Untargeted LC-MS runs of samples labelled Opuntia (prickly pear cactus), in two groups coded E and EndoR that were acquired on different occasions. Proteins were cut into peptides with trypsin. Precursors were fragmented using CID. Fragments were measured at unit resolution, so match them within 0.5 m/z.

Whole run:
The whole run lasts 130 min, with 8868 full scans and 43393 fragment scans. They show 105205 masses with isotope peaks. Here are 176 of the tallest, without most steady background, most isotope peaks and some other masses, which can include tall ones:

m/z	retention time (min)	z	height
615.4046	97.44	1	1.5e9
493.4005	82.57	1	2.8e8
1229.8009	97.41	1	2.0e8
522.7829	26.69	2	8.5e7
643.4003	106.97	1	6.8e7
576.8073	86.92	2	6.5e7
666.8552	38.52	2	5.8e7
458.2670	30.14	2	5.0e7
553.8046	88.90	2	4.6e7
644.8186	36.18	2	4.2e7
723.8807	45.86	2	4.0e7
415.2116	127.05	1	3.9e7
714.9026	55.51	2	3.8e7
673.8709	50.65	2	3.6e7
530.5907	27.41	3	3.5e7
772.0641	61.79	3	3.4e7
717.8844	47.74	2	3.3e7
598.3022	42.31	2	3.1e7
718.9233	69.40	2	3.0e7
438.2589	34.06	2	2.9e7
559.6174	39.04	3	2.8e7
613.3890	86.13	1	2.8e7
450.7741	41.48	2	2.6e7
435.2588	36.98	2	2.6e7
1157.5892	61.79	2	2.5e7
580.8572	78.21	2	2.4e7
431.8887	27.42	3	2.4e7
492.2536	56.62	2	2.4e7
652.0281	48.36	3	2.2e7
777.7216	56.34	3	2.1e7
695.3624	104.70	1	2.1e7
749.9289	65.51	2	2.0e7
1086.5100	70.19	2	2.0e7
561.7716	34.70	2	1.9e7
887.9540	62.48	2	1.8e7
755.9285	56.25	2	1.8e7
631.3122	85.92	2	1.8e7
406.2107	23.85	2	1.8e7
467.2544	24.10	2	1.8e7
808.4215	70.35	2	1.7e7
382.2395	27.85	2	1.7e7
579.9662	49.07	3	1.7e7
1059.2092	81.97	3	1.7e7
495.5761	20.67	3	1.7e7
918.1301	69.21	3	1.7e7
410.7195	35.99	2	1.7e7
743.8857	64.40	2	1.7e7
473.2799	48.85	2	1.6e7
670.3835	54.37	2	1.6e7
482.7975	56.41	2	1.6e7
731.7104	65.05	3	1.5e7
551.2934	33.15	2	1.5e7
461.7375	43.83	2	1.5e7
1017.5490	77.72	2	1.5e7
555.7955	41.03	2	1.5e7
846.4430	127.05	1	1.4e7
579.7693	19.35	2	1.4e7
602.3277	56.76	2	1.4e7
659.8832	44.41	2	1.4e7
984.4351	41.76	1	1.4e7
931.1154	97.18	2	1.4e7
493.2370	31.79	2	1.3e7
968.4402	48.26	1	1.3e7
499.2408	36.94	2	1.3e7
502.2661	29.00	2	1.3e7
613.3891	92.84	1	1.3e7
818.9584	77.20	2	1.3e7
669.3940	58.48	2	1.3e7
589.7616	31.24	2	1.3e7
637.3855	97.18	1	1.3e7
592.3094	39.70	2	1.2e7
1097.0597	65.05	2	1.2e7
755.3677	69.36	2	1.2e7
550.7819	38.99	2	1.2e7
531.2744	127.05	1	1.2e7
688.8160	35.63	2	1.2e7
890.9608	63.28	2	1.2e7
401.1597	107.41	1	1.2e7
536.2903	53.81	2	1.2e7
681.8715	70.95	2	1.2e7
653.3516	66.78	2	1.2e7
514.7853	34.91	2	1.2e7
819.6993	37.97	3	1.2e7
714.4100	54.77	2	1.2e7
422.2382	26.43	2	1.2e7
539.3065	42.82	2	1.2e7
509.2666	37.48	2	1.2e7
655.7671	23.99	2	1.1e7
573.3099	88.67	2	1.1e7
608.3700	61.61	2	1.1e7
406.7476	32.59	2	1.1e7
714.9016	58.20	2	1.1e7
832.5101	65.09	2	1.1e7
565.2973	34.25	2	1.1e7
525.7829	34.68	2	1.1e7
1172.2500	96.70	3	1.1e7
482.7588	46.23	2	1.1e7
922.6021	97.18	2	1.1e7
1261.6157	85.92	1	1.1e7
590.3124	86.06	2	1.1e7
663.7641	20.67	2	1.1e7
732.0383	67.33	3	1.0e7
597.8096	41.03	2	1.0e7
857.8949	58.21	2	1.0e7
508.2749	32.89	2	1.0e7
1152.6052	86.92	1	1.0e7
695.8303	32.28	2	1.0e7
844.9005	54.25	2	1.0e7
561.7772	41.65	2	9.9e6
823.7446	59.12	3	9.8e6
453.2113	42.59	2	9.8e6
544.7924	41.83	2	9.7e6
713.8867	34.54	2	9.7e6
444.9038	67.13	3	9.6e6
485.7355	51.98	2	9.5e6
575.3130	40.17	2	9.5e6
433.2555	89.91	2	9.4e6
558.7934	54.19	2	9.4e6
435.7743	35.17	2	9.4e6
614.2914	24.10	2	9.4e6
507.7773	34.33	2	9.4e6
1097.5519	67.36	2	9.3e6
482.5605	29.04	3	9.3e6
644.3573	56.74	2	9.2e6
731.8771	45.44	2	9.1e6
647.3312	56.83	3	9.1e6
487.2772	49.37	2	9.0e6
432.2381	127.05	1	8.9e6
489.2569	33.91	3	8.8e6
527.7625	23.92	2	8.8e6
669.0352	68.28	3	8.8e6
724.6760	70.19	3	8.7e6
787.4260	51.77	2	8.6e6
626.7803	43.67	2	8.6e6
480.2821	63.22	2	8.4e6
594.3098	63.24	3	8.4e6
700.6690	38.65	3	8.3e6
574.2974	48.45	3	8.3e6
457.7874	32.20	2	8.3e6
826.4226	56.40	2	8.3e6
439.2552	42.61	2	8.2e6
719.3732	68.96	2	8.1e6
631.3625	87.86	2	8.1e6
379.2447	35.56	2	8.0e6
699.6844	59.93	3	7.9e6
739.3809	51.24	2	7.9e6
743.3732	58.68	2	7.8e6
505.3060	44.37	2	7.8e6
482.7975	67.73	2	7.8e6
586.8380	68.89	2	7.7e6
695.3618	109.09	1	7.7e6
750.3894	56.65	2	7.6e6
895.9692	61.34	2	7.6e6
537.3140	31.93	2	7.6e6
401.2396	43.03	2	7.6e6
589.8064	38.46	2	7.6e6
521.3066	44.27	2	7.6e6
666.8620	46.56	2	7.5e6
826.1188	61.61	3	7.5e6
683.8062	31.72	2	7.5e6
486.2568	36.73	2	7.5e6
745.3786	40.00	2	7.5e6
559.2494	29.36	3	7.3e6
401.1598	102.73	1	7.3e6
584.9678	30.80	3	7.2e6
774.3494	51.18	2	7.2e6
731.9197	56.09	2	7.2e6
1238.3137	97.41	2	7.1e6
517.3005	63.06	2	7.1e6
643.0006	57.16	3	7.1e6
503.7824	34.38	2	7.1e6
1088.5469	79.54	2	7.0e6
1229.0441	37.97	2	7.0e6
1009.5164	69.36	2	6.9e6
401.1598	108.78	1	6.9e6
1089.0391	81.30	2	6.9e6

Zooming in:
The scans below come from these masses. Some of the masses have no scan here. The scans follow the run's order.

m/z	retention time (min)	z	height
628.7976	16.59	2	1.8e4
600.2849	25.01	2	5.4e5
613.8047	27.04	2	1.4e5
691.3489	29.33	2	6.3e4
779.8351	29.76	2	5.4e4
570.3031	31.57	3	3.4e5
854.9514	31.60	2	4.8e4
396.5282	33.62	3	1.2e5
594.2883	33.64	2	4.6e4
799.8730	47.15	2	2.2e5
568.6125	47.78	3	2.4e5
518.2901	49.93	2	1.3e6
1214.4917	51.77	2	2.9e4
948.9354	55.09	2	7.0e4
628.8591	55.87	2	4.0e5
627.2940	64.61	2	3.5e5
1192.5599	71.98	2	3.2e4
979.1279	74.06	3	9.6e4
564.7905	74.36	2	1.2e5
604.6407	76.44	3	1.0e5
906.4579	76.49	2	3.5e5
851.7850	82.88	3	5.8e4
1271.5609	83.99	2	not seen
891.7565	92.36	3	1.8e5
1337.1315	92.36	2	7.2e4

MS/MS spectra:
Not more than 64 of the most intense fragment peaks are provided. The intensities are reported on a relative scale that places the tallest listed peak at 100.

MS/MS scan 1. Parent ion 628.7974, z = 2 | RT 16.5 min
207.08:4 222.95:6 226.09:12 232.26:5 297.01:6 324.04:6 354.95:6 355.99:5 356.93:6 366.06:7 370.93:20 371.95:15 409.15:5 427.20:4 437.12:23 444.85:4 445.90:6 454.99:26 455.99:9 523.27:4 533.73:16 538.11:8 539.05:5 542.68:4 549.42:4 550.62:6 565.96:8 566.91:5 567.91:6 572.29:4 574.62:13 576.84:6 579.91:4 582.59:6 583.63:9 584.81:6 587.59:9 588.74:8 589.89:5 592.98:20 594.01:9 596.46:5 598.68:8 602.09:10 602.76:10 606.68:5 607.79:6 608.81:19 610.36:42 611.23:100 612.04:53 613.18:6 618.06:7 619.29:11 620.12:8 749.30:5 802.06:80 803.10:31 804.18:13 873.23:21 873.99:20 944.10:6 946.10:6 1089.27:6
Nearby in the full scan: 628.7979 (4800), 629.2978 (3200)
Rank 1: PAGSAAPTNEEGR
Match confidence: very strong
Ion assignments: y7 (802.06); y7 M+1 (803.10); b6 (454.99); b6-H2O or y8 2+ (437.12); y8 (873.23); b3 (226.09); b6 M+1 (455.99); b5-H2O (366.06); b9-H2O (749.30)

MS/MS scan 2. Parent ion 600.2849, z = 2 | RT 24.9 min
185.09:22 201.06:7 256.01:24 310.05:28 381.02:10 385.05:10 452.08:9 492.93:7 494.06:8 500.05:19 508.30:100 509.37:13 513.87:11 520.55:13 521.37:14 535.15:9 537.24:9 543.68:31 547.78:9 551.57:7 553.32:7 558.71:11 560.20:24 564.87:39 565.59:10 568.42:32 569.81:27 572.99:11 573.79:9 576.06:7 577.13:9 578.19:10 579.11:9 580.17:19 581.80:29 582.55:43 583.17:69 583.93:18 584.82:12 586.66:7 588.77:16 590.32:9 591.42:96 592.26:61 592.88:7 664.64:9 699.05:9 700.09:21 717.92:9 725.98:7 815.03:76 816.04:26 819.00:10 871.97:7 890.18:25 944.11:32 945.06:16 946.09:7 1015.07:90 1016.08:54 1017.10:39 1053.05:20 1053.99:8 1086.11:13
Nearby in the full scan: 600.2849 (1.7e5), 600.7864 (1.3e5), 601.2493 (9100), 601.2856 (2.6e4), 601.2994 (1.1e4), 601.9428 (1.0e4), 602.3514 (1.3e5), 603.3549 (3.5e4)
Rank 1: IAAEDTM(+15.99)AAYK
Match confidence: very strong
Ion assignments: y9 2+ (508.30); prec-H2O 2+ (591.42); y9 (1015.07); y7 (815.03); y9 M+1 (1016.08); y8 (944.11); y10 2+ (543.68); y2 (310.05); y7 M+1 (816.04); b9 (890.18); b3 (256.01); b2 (185.09); y6 (700.09); b10 (1053.05); b5 (500.05); y8 M+1 (945.06); y10 (1086.11); b8 (819.00); b4 (385.05); y3 (381.02); y4 (452.08); b10 M+1 (1053.99); b9-H2O (871.97)

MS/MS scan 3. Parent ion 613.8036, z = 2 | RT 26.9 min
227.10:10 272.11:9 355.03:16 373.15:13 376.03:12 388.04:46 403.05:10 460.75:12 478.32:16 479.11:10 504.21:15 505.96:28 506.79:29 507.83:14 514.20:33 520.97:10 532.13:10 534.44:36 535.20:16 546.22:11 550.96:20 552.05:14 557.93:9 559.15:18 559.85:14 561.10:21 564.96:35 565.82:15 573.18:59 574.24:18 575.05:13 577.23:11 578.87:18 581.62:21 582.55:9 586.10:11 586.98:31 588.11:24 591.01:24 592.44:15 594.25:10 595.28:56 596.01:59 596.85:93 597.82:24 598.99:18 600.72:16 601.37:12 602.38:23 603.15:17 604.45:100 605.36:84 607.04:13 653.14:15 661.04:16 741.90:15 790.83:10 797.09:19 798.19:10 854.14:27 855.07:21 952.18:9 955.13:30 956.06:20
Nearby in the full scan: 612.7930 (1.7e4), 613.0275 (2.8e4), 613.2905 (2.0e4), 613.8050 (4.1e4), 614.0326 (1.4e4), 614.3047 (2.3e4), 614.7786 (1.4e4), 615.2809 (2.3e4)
Rank 1: SAITGGSSSGFGAK
Match confidence: very strong
Ion assignments: prec-H2O 2+ (604.45); y12 2+ (534.44); y11 (955.13); y10 (854.14); y11 M+1 (956.06); y9 (797.09); b4-H2O (355.03); b8 (661.04); y7 (653.14); b4 (373.15); y9 M+1 (798.19); b3 (272.11); b11 (952.18)

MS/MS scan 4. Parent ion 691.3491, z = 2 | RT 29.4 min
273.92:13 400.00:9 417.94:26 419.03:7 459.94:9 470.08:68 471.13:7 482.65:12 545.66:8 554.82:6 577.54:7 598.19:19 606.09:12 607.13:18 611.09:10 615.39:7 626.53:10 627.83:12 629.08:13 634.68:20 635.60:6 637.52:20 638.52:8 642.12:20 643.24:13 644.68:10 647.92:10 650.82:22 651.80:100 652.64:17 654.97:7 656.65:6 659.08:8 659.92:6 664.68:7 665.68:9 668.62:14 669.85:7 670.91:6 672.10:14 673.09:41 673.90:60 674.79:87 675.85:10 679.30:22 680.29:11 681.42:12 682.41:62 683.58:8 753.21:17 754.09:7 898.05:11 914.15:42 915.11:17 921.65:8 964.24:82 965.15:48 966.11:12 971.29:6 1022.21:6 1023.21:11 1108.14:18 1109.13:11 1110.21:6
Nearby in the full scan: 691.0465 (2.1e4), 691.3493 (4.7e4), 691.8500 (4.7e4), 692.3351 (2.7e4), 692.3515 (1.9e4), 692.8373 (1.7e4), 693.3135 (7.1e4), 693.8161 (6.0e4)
Rank 1: IC(+57.02)GSPGGPPVTSPR
Match confidence: very strong
Ion assignments: y10 (964.24); prec-H2O 2+ (682.41); y10 M+1 (965.15); b4 (417.94); y13 2+ (634.68); y7 (753.21); b7 (629.08); b2 (273.92); y10 2+ (482.65); b11 (1023.21); b7-H2O (611.09); y4 (459.94); b4-H2O (400.00); b4 M+1 (419.03); y7 M+1 (754.09); y12 2+ (554.82)

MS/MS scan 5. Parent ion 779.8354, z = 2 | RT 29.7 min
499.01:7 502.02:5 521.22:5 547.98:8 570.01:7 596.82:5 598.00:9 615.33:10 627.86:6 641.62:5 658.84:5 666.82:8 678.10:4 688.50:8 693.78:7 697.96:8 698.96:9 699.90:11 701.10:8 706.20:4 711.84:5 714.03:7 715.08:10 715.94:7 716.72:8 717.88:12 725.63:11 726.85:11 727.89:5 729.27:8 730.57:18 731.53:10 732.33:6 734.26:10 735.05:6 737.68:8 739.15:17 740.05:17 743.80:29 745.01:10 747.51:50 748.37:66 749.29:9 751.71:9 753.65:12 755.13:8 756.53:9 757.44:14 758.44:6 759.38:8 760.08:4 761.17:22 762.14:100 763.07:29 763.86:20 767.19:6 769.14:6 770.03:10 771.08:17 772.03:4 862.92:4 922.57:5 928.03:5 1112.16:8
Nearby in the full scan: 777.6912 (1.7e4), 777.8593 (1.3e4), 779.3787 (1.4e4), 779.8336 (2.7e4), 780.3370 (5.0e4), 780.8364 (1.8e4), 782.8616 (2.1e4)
Rank 1: YPDAC(+57.02)GSM(+15.99)LTQSGR
Match confidence: weak
Ion assignments: prec-H2O 2+ (771.08)

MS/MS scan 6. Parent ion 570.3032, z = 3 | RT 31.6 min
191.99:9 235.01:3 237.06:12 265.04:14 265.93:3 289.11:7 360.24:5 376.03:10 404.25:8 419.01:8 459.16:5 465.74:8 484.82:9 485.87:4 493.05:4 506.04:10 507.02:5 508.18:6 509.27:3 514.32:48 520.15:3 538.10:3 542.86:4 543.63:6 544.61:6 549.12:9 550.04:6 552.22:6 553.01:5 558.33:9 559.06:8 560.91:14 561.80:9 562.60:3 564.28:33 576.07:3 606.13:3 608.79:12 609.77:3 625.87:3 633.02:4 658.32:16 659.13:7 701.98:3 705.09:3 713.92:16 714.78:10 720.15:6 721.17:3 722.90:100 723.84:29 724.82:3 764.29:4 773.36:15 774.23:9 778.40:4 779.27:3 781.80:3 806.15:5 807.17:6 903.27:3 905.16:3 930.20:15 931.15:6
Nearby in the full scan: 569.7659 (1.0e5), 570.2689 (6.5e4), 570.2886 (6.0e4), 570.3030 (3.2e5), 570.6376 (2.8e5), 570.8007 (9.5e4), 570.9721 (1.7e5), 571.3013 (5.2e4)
Rank 1: YTEVKPALSNM(+15.99)VAAAK
Match confidence: very strong
Ion assignments: y14 2+ (722.90); prec-H2O 3+ (564.28); y13 2+ (658.32); y14-H2O 2+ (713.92); b2 (265.04); y12 2+ (608.79); a2 (237.06); b3-H2O (376.03); y8 2+ (404.25); y3 (289.11); y4 (360.24); y5 (459.16); b11 2+ (625.87)

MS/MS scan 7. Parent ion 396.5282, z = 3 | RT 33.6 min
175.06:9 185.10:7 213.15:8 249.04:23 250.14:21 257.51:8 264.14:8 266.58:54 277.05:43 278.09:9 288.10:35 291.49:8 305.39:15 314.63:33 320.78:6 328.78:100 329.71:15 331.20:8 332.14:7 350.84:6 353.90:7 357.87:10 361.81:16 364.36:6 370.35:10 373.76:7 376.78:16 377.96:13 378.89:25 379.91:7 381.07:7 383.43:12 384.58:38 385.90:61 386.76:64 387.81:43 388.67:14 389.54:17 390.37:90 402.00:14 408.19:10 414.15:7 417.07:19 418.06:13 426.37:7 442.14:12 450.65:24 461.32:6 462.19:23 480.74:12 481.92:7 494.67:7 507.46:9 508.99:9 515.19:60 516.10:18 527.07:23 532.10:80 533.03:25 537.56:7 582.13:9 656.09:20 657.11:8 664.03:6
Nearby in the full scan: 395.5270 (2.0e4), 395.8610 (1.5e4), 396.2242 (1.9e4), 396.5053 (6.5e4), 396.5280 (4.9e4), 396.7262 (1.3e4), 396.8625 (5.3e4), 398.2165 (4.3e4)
Rank 1: FHELEDEIR
Match confidence: very strong
Ion assignments: b5 2+ (328.78); prec-H2O 3+ (390.37); y4 (532.10); b6 2+ or a3 (385.90); y4 2+ (266.58); y2 (288.10); y4 M+1 (533.03); b7 2+ (450.65); b4 (527.07); b5 (656.09); y3 (417.07); y1 (175.06); b5 M+1 (657.11); b4 2+ (264.14); y5 2+ (331.20); y4-H2O 2+ (257.51); b3 (414.15)

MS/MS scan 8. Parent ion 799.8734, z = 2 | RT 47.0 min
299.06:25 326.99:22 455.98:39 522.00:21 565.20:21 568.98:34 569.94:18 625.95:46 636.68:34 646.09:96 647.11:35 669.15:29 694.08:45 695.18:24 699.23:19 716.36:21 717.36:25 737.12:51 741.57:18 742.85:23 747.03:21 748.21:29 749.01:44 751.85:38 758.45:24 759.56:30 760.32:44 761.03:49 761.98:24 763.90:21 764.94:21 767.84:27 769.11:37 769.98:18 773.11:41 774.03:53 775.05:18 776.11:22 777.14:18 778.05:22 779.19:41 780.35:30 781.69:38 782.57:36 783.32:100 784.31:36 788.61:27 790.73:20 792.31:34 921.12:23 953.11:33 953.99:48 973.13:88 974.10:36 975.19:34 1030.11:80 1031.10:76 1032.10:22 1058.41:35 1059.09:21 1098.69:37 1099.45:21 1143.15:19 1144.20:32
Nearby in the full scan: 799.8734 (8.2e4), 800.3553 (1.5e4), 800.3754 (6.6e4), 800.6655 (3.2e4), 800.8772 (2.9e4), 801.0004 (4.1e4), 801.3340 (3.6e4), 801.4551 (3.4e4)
Rank 1: YYELGPDDPPYAAK
Match confidence: strong
Ion assignments: y6 (646.09); y9 (973.13); y10 (1030.11); y7 (761.03); b5 (625.95); b3 (455.98); y9 M+1 (974.10); y6 M+1 (647.11); b4 (568.98); y12 2+ (636.68); b8 (953.11); y7 M+1 (761.98); b2 (326.99); prec-H2O 2+ (790.73); y11 (1143.15)

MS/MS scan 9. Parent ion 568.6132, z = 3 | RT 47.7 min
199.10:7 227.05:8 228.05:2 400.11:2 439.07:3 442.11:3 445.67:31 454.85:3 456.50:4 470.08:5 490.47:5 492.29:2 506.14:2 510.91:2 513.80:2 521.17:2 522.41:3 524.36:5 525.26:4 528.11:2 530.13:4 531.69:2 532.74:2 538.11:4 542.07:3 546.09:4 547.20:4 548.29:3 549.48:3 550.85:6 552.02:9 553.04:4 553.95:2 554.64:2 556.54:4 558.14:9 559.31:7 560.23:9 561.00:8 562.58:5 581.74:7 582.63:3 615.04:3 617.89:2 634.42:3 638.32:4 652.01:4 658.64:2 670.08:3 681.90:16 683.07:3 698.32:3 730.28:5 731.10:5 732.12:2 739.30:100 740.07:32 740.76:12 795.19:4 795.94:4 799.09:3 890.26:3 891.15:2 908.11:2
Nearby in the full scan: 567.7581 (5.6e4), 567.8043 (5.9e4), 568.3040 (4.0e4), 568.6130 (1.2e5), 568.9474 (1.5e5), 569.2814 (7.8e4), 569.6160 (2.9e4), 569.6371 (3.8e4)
Rank 1: LIDSLDDHVEFTGSR
Match confidence: strong
Ion assignments: y13 2+ (739.30); y12 2+ (681.90); b10-H2O 2+ (560.23); b2 (227.05); y14 2+ (795.94); y11 2+ (638.32)

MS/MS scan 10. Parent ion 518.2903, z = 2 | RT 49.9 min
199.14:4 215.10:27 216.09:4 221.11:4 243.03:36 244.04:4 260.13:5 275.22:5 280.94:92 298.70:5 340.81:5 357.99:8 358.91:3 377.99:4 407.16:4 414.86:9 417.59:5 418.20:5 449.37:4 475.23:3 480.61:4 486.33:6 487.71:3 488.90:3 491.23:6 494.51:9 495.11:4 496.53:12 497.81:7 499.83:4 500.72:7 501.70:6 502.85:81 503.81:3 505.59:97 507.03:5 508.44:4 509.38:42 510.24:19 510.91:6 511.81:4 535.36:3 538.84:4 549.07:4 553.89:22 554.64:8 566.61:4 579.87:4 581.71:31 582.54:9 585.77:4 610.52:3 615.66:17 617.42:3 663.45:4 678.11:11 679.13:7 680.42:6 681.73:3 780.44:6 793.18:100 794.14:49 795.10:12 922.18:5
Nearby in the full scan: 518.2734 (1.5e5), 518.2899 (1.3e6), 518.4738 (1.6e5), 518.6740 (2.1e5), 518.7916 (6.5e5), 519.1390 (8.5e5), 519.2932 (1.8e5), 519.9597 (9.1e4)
Rank 1: LEDGTLFLK
Match confidence: very weak
Ion assignments: y7 (793.18); y7 M+1 (794.14); prec-H2O 2+ (509.38); b2 (243.03); a2 (215.10); y6 (678.11); b4 (414.86); b3 (357.99); y8 (922.18); y2 (260.13); y3 (407.16)

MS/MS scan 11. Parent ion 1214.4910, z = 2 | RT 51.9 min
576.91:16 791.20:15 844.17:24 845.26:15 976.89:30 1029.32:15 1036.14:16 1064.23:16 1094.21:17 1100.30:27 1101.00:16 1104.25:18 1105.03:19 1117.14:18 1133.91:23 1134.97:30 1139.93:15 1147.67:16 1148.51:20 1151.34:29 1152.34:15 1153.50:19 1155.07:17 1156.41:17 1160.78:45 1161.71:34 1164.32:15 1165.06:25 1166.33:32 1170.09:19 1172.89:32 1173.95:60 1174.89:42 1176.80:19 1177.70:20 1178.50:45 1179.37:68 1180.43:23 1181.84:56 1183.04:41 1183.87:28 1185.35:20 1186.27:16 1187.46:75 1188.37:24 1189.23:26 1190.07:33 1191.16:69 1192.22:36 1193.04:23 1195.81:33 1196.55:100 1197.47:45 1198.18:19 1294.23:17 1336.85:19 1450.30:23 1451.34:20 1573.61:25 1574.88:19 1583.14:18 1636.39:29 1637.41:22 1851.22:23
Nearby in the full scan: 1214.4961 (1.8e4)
Rank 1: HDYNM(+15.99)LC(+57.02)NANMQQGQQNSAST
Match confidence: very weak
Lower-ranked matches: HDYNMLC(+57.02)NANM(+15.99)QQGQQNSAST, very weak
Ion assignments (top candidate): y11 (1179.37); b13 (1636.39); y11 M+1 (1180.43); b13 M+1 (1637.41); b9-H2O (1117.14); a8 (1036.14); b8 (1064.23)

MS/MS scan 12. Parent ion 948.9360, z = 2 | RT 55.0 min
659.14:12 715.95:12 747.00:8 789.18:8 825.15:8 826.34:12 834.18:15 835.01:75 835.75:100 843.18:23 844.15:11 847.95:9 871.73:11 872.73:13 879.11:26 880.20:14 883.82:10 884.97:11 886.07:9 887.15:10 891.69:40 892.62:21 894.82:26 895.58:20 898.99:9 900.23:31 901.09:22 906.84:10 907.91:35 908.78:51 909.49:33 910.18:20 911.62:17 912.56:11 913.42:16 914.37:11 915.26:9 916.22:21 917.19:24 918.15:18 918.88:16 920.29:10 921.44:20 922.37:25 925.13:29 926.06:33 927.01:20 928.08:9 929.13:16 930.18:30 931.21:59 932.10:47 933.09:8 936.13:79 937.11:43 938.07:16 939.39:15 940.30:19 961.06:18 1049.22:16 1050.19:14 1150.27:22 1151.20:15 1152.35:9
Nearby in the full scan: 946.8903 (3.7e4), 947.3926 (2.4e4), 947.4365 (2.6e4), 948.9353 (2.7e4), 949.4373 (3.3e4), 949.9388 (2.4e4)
Rank 1: NPGEDSFTIGPEDTVYR
Match confidence: strong
Ion assignments: y8 (936.13); y8 M+1 (937.11); y16 2+ (891.69); y7 (879.11); y10 (1150.27); b9 (961.06); y9 (1049.22); y10 M+1 (1151.20); y7 M+1 (880.20); b7 (747.00)

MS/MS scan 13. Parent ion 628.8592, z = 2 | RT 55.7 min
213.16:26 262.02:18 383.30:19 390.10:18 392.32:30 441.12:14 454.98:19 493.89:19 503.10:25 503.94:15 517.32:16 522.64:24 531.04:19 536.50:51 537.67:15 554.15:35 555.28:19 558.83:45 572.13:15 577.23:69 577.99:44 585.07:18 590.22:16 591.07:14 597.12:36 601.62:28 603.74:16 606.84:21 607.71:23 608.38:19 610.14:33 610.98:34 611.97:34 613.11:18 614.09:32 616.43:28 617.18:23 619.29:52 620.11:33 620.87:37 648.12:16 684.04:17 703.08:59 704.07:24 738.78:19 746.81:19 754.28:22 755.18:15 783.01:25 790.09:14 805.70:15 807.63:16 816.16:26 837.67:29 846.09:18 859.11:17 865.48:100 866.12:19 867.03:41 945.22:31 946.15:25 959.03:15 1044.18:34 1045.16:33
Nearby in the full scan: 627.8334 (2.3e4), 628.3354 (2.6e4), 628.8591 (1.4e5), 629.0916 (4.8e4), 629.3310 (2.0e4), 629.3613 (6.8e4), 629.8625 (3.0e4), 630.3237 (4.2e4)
Rank 1: VLVELAELQDK
Match confidence: very strong
Ion assignments: y6 (703.08); b5 (554.15); y9 (1044.18); y8 (945.22); y7 (816.16); y4 (503.10); y9 2+ (522.64); y6 M+1 (704.07); b7 (754.28); y3 (390.10); y2 (262.02); b4 (441.12)

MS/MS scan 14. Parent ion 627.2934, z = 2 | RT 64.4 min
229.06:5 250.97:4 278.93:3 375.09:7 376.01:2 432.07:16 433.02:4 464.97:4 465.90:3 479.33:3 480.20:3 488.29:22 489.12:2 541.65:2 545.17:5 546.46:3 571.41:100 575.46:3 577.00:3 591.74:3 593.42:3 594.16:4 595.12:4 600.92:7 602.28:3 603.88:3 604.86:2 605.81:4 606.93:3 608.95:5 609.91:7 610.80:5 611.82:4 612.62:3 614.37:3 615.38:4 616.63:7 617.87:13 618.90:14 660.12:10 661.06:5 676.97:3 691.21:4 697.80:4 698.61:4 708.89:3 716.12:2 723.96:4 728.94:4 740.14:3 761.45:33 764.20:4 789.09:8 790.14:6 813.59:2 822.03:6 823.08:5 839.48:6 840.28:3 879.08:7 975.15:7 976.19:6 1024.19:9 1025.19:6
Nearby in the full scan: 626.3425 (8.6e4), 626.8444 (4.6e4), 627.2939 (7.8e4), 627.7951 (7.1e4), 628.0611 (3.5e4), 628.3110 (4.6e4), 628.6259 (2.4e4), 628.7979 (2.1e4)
Rank 1: DYWEDIGSLR
Match confidence: very strong
Ion assignments: y8 2+ (488.29); y4 (432.07); prec-NH3 2+ (618.90); prec-H2O 2+ (617.87); y6 (660.12); y7 (789.09); y3 (375.09); b7 (879.08); b6 (822.03); y6 M+1 (661.06); y5 (545.17); b3 (464.97); a2 (250.97); y4 M+1 (433.02); b2 (278.93); b5 (708.89); y3 M+1 (376.01)

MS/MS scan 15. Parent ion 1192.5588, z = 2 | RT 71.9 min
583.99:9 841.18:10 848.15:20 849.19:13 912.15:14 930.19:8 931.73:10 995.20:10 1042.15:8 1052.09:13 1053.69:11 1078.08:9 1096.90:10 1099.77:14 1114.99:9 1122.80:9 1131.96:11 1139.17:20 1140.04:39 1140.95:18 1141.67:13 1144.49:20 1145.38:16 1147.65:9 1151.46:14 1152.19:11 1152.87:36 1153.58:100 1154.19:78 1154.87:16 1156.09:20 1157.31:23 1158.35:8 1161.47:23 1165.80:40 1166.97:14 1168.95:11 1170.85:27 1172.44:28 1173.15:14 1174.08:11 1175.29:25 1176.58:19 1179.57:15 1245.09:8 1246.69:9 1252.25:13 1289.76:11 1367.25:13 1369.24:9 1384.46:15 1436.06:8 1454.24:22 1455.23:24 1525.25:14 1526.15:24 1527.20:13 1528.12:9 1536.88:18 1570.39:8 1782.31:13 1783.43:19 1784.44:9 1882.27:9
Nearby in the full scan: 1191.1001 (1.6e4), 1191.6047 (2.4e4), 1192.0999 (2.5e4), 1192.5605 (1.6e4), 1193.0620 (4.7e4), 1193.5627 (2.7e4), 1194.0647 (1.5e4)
Rank 1: ESQSAVSGLASDLSGFDLDEQTK
Match confidence: strong
Ion assignments: y13 M+1 (1455.23); y13 (1454.24); y10 (1139.17); y7 (848.15); b10-H2O (912.15); y14 (1525.25); y9 (1052.09); y11 (1252.25); y12 (1367.25); y7 M+1 (849.19); y8 (995.20); b9-H2O (841.18); b6-H2O (583.99); b10 (930.19)

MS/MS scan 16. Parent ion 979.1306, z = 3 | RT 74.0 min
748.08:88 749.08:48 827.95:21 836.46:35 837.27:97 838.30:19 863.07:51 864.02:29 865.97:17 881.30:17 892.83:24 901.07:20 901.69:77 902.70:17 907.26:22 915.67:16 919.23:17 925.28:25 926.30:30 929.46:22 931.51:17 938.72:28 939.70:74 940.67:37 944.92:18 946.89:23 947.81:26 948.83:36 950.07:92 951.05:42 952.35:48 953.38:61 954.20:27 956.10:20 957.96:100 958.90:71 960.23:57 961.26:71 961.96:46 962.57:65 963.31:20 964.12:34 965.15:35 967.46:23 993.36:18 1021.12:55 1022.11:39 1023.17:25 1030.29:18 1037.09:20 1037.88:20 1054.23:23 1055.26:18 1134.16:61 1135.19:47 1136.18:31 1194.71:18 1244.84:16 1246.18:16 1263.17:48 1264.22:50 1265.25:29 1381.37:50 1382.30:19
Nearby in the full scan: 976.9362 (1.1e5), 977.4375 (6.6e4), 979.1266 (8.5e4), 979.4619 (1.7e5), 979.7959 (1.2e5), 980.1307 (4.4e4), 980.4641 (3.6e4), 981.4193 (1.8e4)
Rank 1: SQQSVM(+15.99)EASGLEPLLTNLASDPDM(+15.99)DVR
Match confidence: strong
Ion assignments: y17 2+ or b18 2+ (957.96); y8 (950.07); y6 (748.08); y10 or b11 (1134.16); y9 or b10 (1021.12); y7 (863.07); b26 2+ (1381.37); y6 M+1 (749.08); y8 M+1 (951.05); b9 (964.12); y7 M+1 (864.02); y16 2+ or b17 2+ (901.07); b19 2+ (993.36)

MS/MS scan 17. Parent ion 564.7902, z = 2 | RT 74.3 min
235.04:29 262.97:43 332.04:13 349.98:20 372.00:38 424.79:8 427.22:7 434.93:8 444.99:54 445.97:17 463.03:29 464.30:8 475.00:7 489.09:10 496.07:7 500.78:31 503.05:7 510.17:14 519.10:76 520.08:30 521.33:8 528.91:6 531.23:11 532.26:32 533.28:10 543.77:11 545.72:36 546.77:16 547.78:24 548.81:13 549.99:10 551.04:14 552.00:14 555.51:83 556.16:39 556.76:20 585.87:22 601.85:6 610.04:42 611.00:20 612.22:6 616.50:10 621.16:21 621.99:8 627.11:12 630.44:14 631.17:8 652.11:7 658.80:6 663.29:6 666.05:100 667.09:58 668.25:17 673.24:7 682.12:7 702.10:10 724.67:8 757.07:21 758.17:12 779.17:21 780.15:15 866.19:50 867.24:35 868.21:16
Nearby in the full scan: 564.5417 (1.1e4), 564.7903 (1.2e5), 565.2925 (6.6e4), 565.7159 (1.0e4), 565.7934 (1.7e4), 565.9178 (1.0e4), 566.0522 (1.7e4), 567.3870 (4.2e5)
Rank 1: DFSLFFPAGK
Match confidence: moderate
Lower-ranked matches: DFSIFFPAGK, very weak
Ion assignments (top candidate): y6 (666.05); prec-H2O 2+ (555.51); y5 (519.10); b4-H2O (444.99); y8 (866.19); b2 (262.97); b5 (610.04); y4 (372.00); y8 M+1 (867.24); y5 M+1 (520.08); a2 (235.04); b4 (463.03); b6 (757.07); y7 (779.17); b5 M+1 (611.00); b3 (349.98); b4-H2O M+1 (445.97); b3-H2O (332.04); b6 M+1 (758.17); a4 (434.93)

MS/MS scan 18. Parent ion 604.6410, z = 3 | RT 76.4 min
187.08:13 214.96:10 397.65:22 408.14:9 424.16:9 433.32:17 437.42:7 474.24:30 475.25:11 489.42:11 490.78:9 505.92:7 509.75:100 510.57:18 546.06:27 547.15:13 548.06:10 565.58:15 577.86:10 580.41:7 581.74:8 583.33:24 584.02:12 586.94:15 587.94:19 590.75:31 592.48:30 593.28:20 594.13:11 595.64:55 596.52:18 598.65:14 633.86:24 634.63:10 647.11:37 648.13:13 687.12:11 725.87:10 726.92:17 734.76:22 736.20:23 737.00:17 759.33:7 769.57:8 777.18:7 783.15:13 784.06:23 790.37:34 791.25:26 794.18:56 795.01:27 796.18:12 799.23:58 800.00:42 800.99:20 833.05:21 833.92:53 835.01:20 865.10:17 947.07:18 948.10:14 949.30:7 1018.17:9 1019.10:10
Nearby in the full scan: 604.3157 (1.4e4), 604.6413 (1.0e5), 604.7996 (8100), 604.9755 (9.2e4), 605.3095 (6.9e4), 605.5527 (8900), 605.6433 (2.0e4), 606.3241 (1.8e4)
Rank 1: DVEYVEVIAFTDNAVK
Match confidence: strong
Ion assignments: b9 2+ (509.75); y14 2+ (799.23); y7 (794.18); y6 (647.11); y14-H2O 2+ (790.37); b8 2+ (474.24); y7 M+1 (795.01); y5 (546.06); b10 2+ (583.33); b11 2+ (633.86); b14 2+ (784.06); y7 2+ (397.65); y13 2+ (734.76); y8 2+ (433.32); y8 (865.10); prec-H2O 3+ (598.65); y6 M+1 (648.13); y5 M+1 (547.15); b2 (214.96); b9 (1018.17); y7-NH3 (777.18)

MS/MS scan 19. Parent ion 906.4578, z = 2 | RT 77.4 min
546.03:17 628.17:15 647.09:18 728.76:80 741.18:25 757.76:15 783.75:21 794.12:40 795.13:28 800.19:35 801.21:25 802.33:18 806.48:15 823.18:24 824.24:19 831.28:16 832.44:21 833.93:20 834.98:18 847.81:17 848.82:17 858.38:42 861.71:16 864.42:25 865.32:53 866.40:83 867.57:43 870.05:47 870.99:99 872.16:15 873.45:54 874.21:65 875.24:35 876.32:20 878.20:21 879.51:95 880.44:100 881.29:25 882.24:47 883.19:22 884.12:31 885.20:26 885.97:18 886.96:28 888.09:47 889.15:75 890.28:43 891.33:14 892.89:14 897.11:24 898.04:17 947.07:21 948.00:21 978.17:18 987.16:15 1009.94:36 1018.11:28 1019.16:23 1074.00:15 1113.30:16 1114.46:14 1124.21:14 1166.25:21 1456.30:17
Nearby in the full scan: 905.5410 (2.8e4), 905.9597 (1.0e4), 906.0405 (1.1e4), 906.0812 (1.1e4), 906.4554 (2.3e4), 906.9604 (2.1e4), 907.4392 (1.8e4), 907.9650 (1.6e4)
Rank 1: DVEYVEVIAFTDNAVK
Match confidence: weak
Ion assignments: y8 (865.32); y7 (794.12); b9 (1018.11); prec-H2O 2+ (897.11); b9 M+1 (1019.16); b8 (947.07); b7 (833.93); y9 (978.17); y6 (647.09); y15 2+ (848.82); y5 (546.03)

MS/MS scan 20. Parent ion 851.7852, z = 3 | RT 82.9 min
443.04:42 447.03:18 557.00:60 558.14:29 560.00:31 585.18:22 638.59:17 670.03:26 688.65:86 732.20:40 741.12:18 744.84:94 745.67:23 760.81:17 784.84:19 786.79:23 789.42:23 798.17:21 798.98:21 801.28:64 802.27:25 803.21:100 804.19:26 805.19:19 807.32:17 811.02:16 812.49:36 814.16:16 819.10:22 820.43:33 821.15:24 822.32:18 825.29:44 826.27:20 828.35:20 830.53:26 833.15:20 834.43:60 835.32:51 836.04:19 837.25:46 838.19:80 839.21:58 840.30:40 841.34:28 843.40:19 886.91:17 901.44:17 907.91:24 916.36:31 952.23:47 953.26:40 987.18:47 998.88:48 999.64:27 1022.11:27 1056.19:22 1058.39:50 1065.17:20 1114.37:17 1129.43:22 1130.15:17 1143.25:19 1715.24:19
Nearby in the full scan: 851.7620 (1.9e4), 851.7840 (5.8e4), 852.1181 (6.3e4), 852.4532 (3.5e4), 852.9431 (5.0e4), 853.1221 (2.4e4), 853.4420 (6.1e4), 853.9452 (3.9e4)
Rank 1: ALM(+15.99)DINENPVYVLLNPAINPAQK
Match confidence: very strong
Ion assignments: b7 (803.21); b13 2+ (744.84); b12 2+ (688.65); y8 (838.19); b14 2+ (801.28); y5 (557.00); b18 2+ (998.88); y9 (952.23); y4 (443.04); b5 (560.00); y5 M+1 (558.14); b7 M+1 (804.19); y6 (670.03); y8-NH3 (821.15); b19 2+ (1056.19); y15 2+ (819.10); y7 (741.12); b4 (447.03); b11 2+ (638.59)

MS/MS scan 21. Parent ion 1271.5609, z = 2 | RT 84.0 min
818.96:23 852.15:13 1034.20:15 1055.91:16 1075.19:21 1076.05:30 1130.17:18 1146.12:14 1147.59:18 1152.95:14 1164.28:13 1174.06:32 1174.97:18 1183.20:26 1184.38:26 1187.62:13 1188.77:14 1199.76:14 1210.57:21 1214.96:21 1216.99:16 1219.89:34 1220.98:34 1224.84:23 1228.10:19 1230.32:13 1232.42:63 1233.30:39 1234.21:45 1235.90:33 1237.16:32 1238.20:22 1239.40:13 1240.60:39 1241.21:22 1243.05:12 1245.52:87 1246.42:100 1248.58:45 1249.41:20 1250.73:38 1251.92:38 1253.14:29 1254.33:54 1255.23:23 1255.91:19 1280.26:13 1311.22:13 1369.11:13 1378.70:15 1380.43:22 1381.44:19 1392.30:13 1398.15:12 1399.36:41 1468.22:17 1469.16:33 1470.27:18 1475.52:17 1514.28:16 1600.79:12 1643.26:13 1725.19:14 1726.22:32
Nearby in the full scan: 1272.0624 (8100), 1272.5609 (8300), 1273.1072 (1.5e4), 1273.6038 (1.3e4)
Rank 1: no confident match

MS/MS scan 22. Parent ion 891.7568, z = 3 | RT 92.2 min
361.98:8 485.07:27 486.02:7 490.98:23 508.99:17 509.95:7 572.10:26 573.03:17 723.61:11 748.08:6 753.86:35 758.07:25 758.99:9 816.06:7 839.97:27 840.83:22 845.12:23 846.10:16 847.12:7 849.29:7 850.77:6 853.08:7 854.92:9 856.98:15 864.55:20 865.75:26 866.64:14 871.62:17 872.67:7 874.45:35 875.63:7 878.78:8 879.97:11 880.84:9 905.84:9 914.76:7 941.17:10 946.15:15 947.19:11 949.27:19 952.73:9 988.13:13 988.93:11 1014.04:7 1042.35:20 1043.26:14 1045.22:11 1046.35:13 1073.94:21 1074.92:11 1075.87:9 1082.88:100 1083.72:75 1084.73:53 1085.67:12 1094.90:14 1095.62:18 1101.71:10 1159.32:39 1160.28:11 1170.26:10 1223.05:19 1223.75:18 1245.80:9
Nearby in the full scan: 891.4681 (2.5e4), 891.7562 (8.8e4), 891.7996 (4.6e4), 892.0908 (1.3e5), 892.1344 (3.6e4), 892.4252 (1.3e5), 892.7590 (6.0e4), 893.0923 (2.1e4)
Rank 1: DYTEPPPAPLFEAGELTSWSFYR
Match confidence: strong
Ion assignments: y19 2+ (1082.88); b21-H2O 2+ (1159.32); y3 (485.07); y4 (572.10); y5 (758.07); y6 (845.12); b4-H2O (490.98); y8-NH3 or b19-H2O 2+ (1042.35); b16 2+ (864.55); b4 (508.99); y6 M+1 (846.10); y7 (946.15); b20 2+ (1094.90); y12 2+ (723.61); y7 M+1 (947.19); b17-H2O 2+ (905.84); y5 M+1 (758.99); b3-H2O (361.98); y3 M+1 (486.02); b4 M+1 (509.95); b17 2+ (914.76)

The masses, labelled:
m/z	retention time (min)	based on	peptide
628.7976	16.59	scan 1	PAGSAAPTNEEGR
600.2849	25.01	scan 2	IAAEDTM(+15.99)AAYK
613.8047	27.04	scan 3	SAITGGSSSGFGAK
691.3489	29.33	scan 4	IC(+57.02)GSPGGPPVTSPR
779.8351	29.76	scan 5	YPDAC(+57.02)GSM(+15.99)LTQSGR (uncertain)
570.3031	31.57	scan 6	YTEVKPALSNM(+15.99)VAAAK
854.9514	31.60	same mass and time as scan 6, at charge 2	YTEVKPALSNM(+15.99)VAAAK
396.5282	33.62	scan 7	FHELEDEIR
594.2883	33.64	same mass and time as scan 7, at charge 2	FHELEDEIR
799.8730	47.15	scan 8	YYELGPDDPPYAAK
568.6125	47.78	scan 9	LIDSLDDHVEFTGSR
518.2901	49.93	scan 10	LEDGTLFLK (only a guess)
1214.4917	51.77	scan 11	HDYNM(+15.99)LC(+57.02)NANMQQGQQNSAST (only a guess)
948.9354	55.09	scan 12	NPGEDSFTIGPEDTVYR
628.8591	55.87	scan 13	VLVELAELQDK
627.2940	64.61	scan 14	DYWEDIGSLR
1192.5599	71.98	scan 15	ESQSAVSGLASDLSGFDLDEQTK
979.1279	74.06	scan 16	SQQSVM(+15.99)EASGLEPLLTNLASDPDM(+15.99)DVR
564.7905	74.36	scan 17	DFSLFFPAGK (I or L uncertain)
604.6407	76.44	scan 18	DVEYVEVIAFTDNAVK
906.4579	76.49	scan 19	DVEYVEVIAFTDNAVK (only a guess)
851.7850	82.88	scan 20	ALM(+15.99)DINENPVYVLLNPAINPAQK
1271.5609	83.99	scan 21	unknown
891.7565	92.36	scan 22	DYTEPPPAPLFEAGELTSWSFYR
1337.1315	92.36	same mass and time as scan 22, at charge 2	DYTEPPPAPLFEAGELTSWSFYR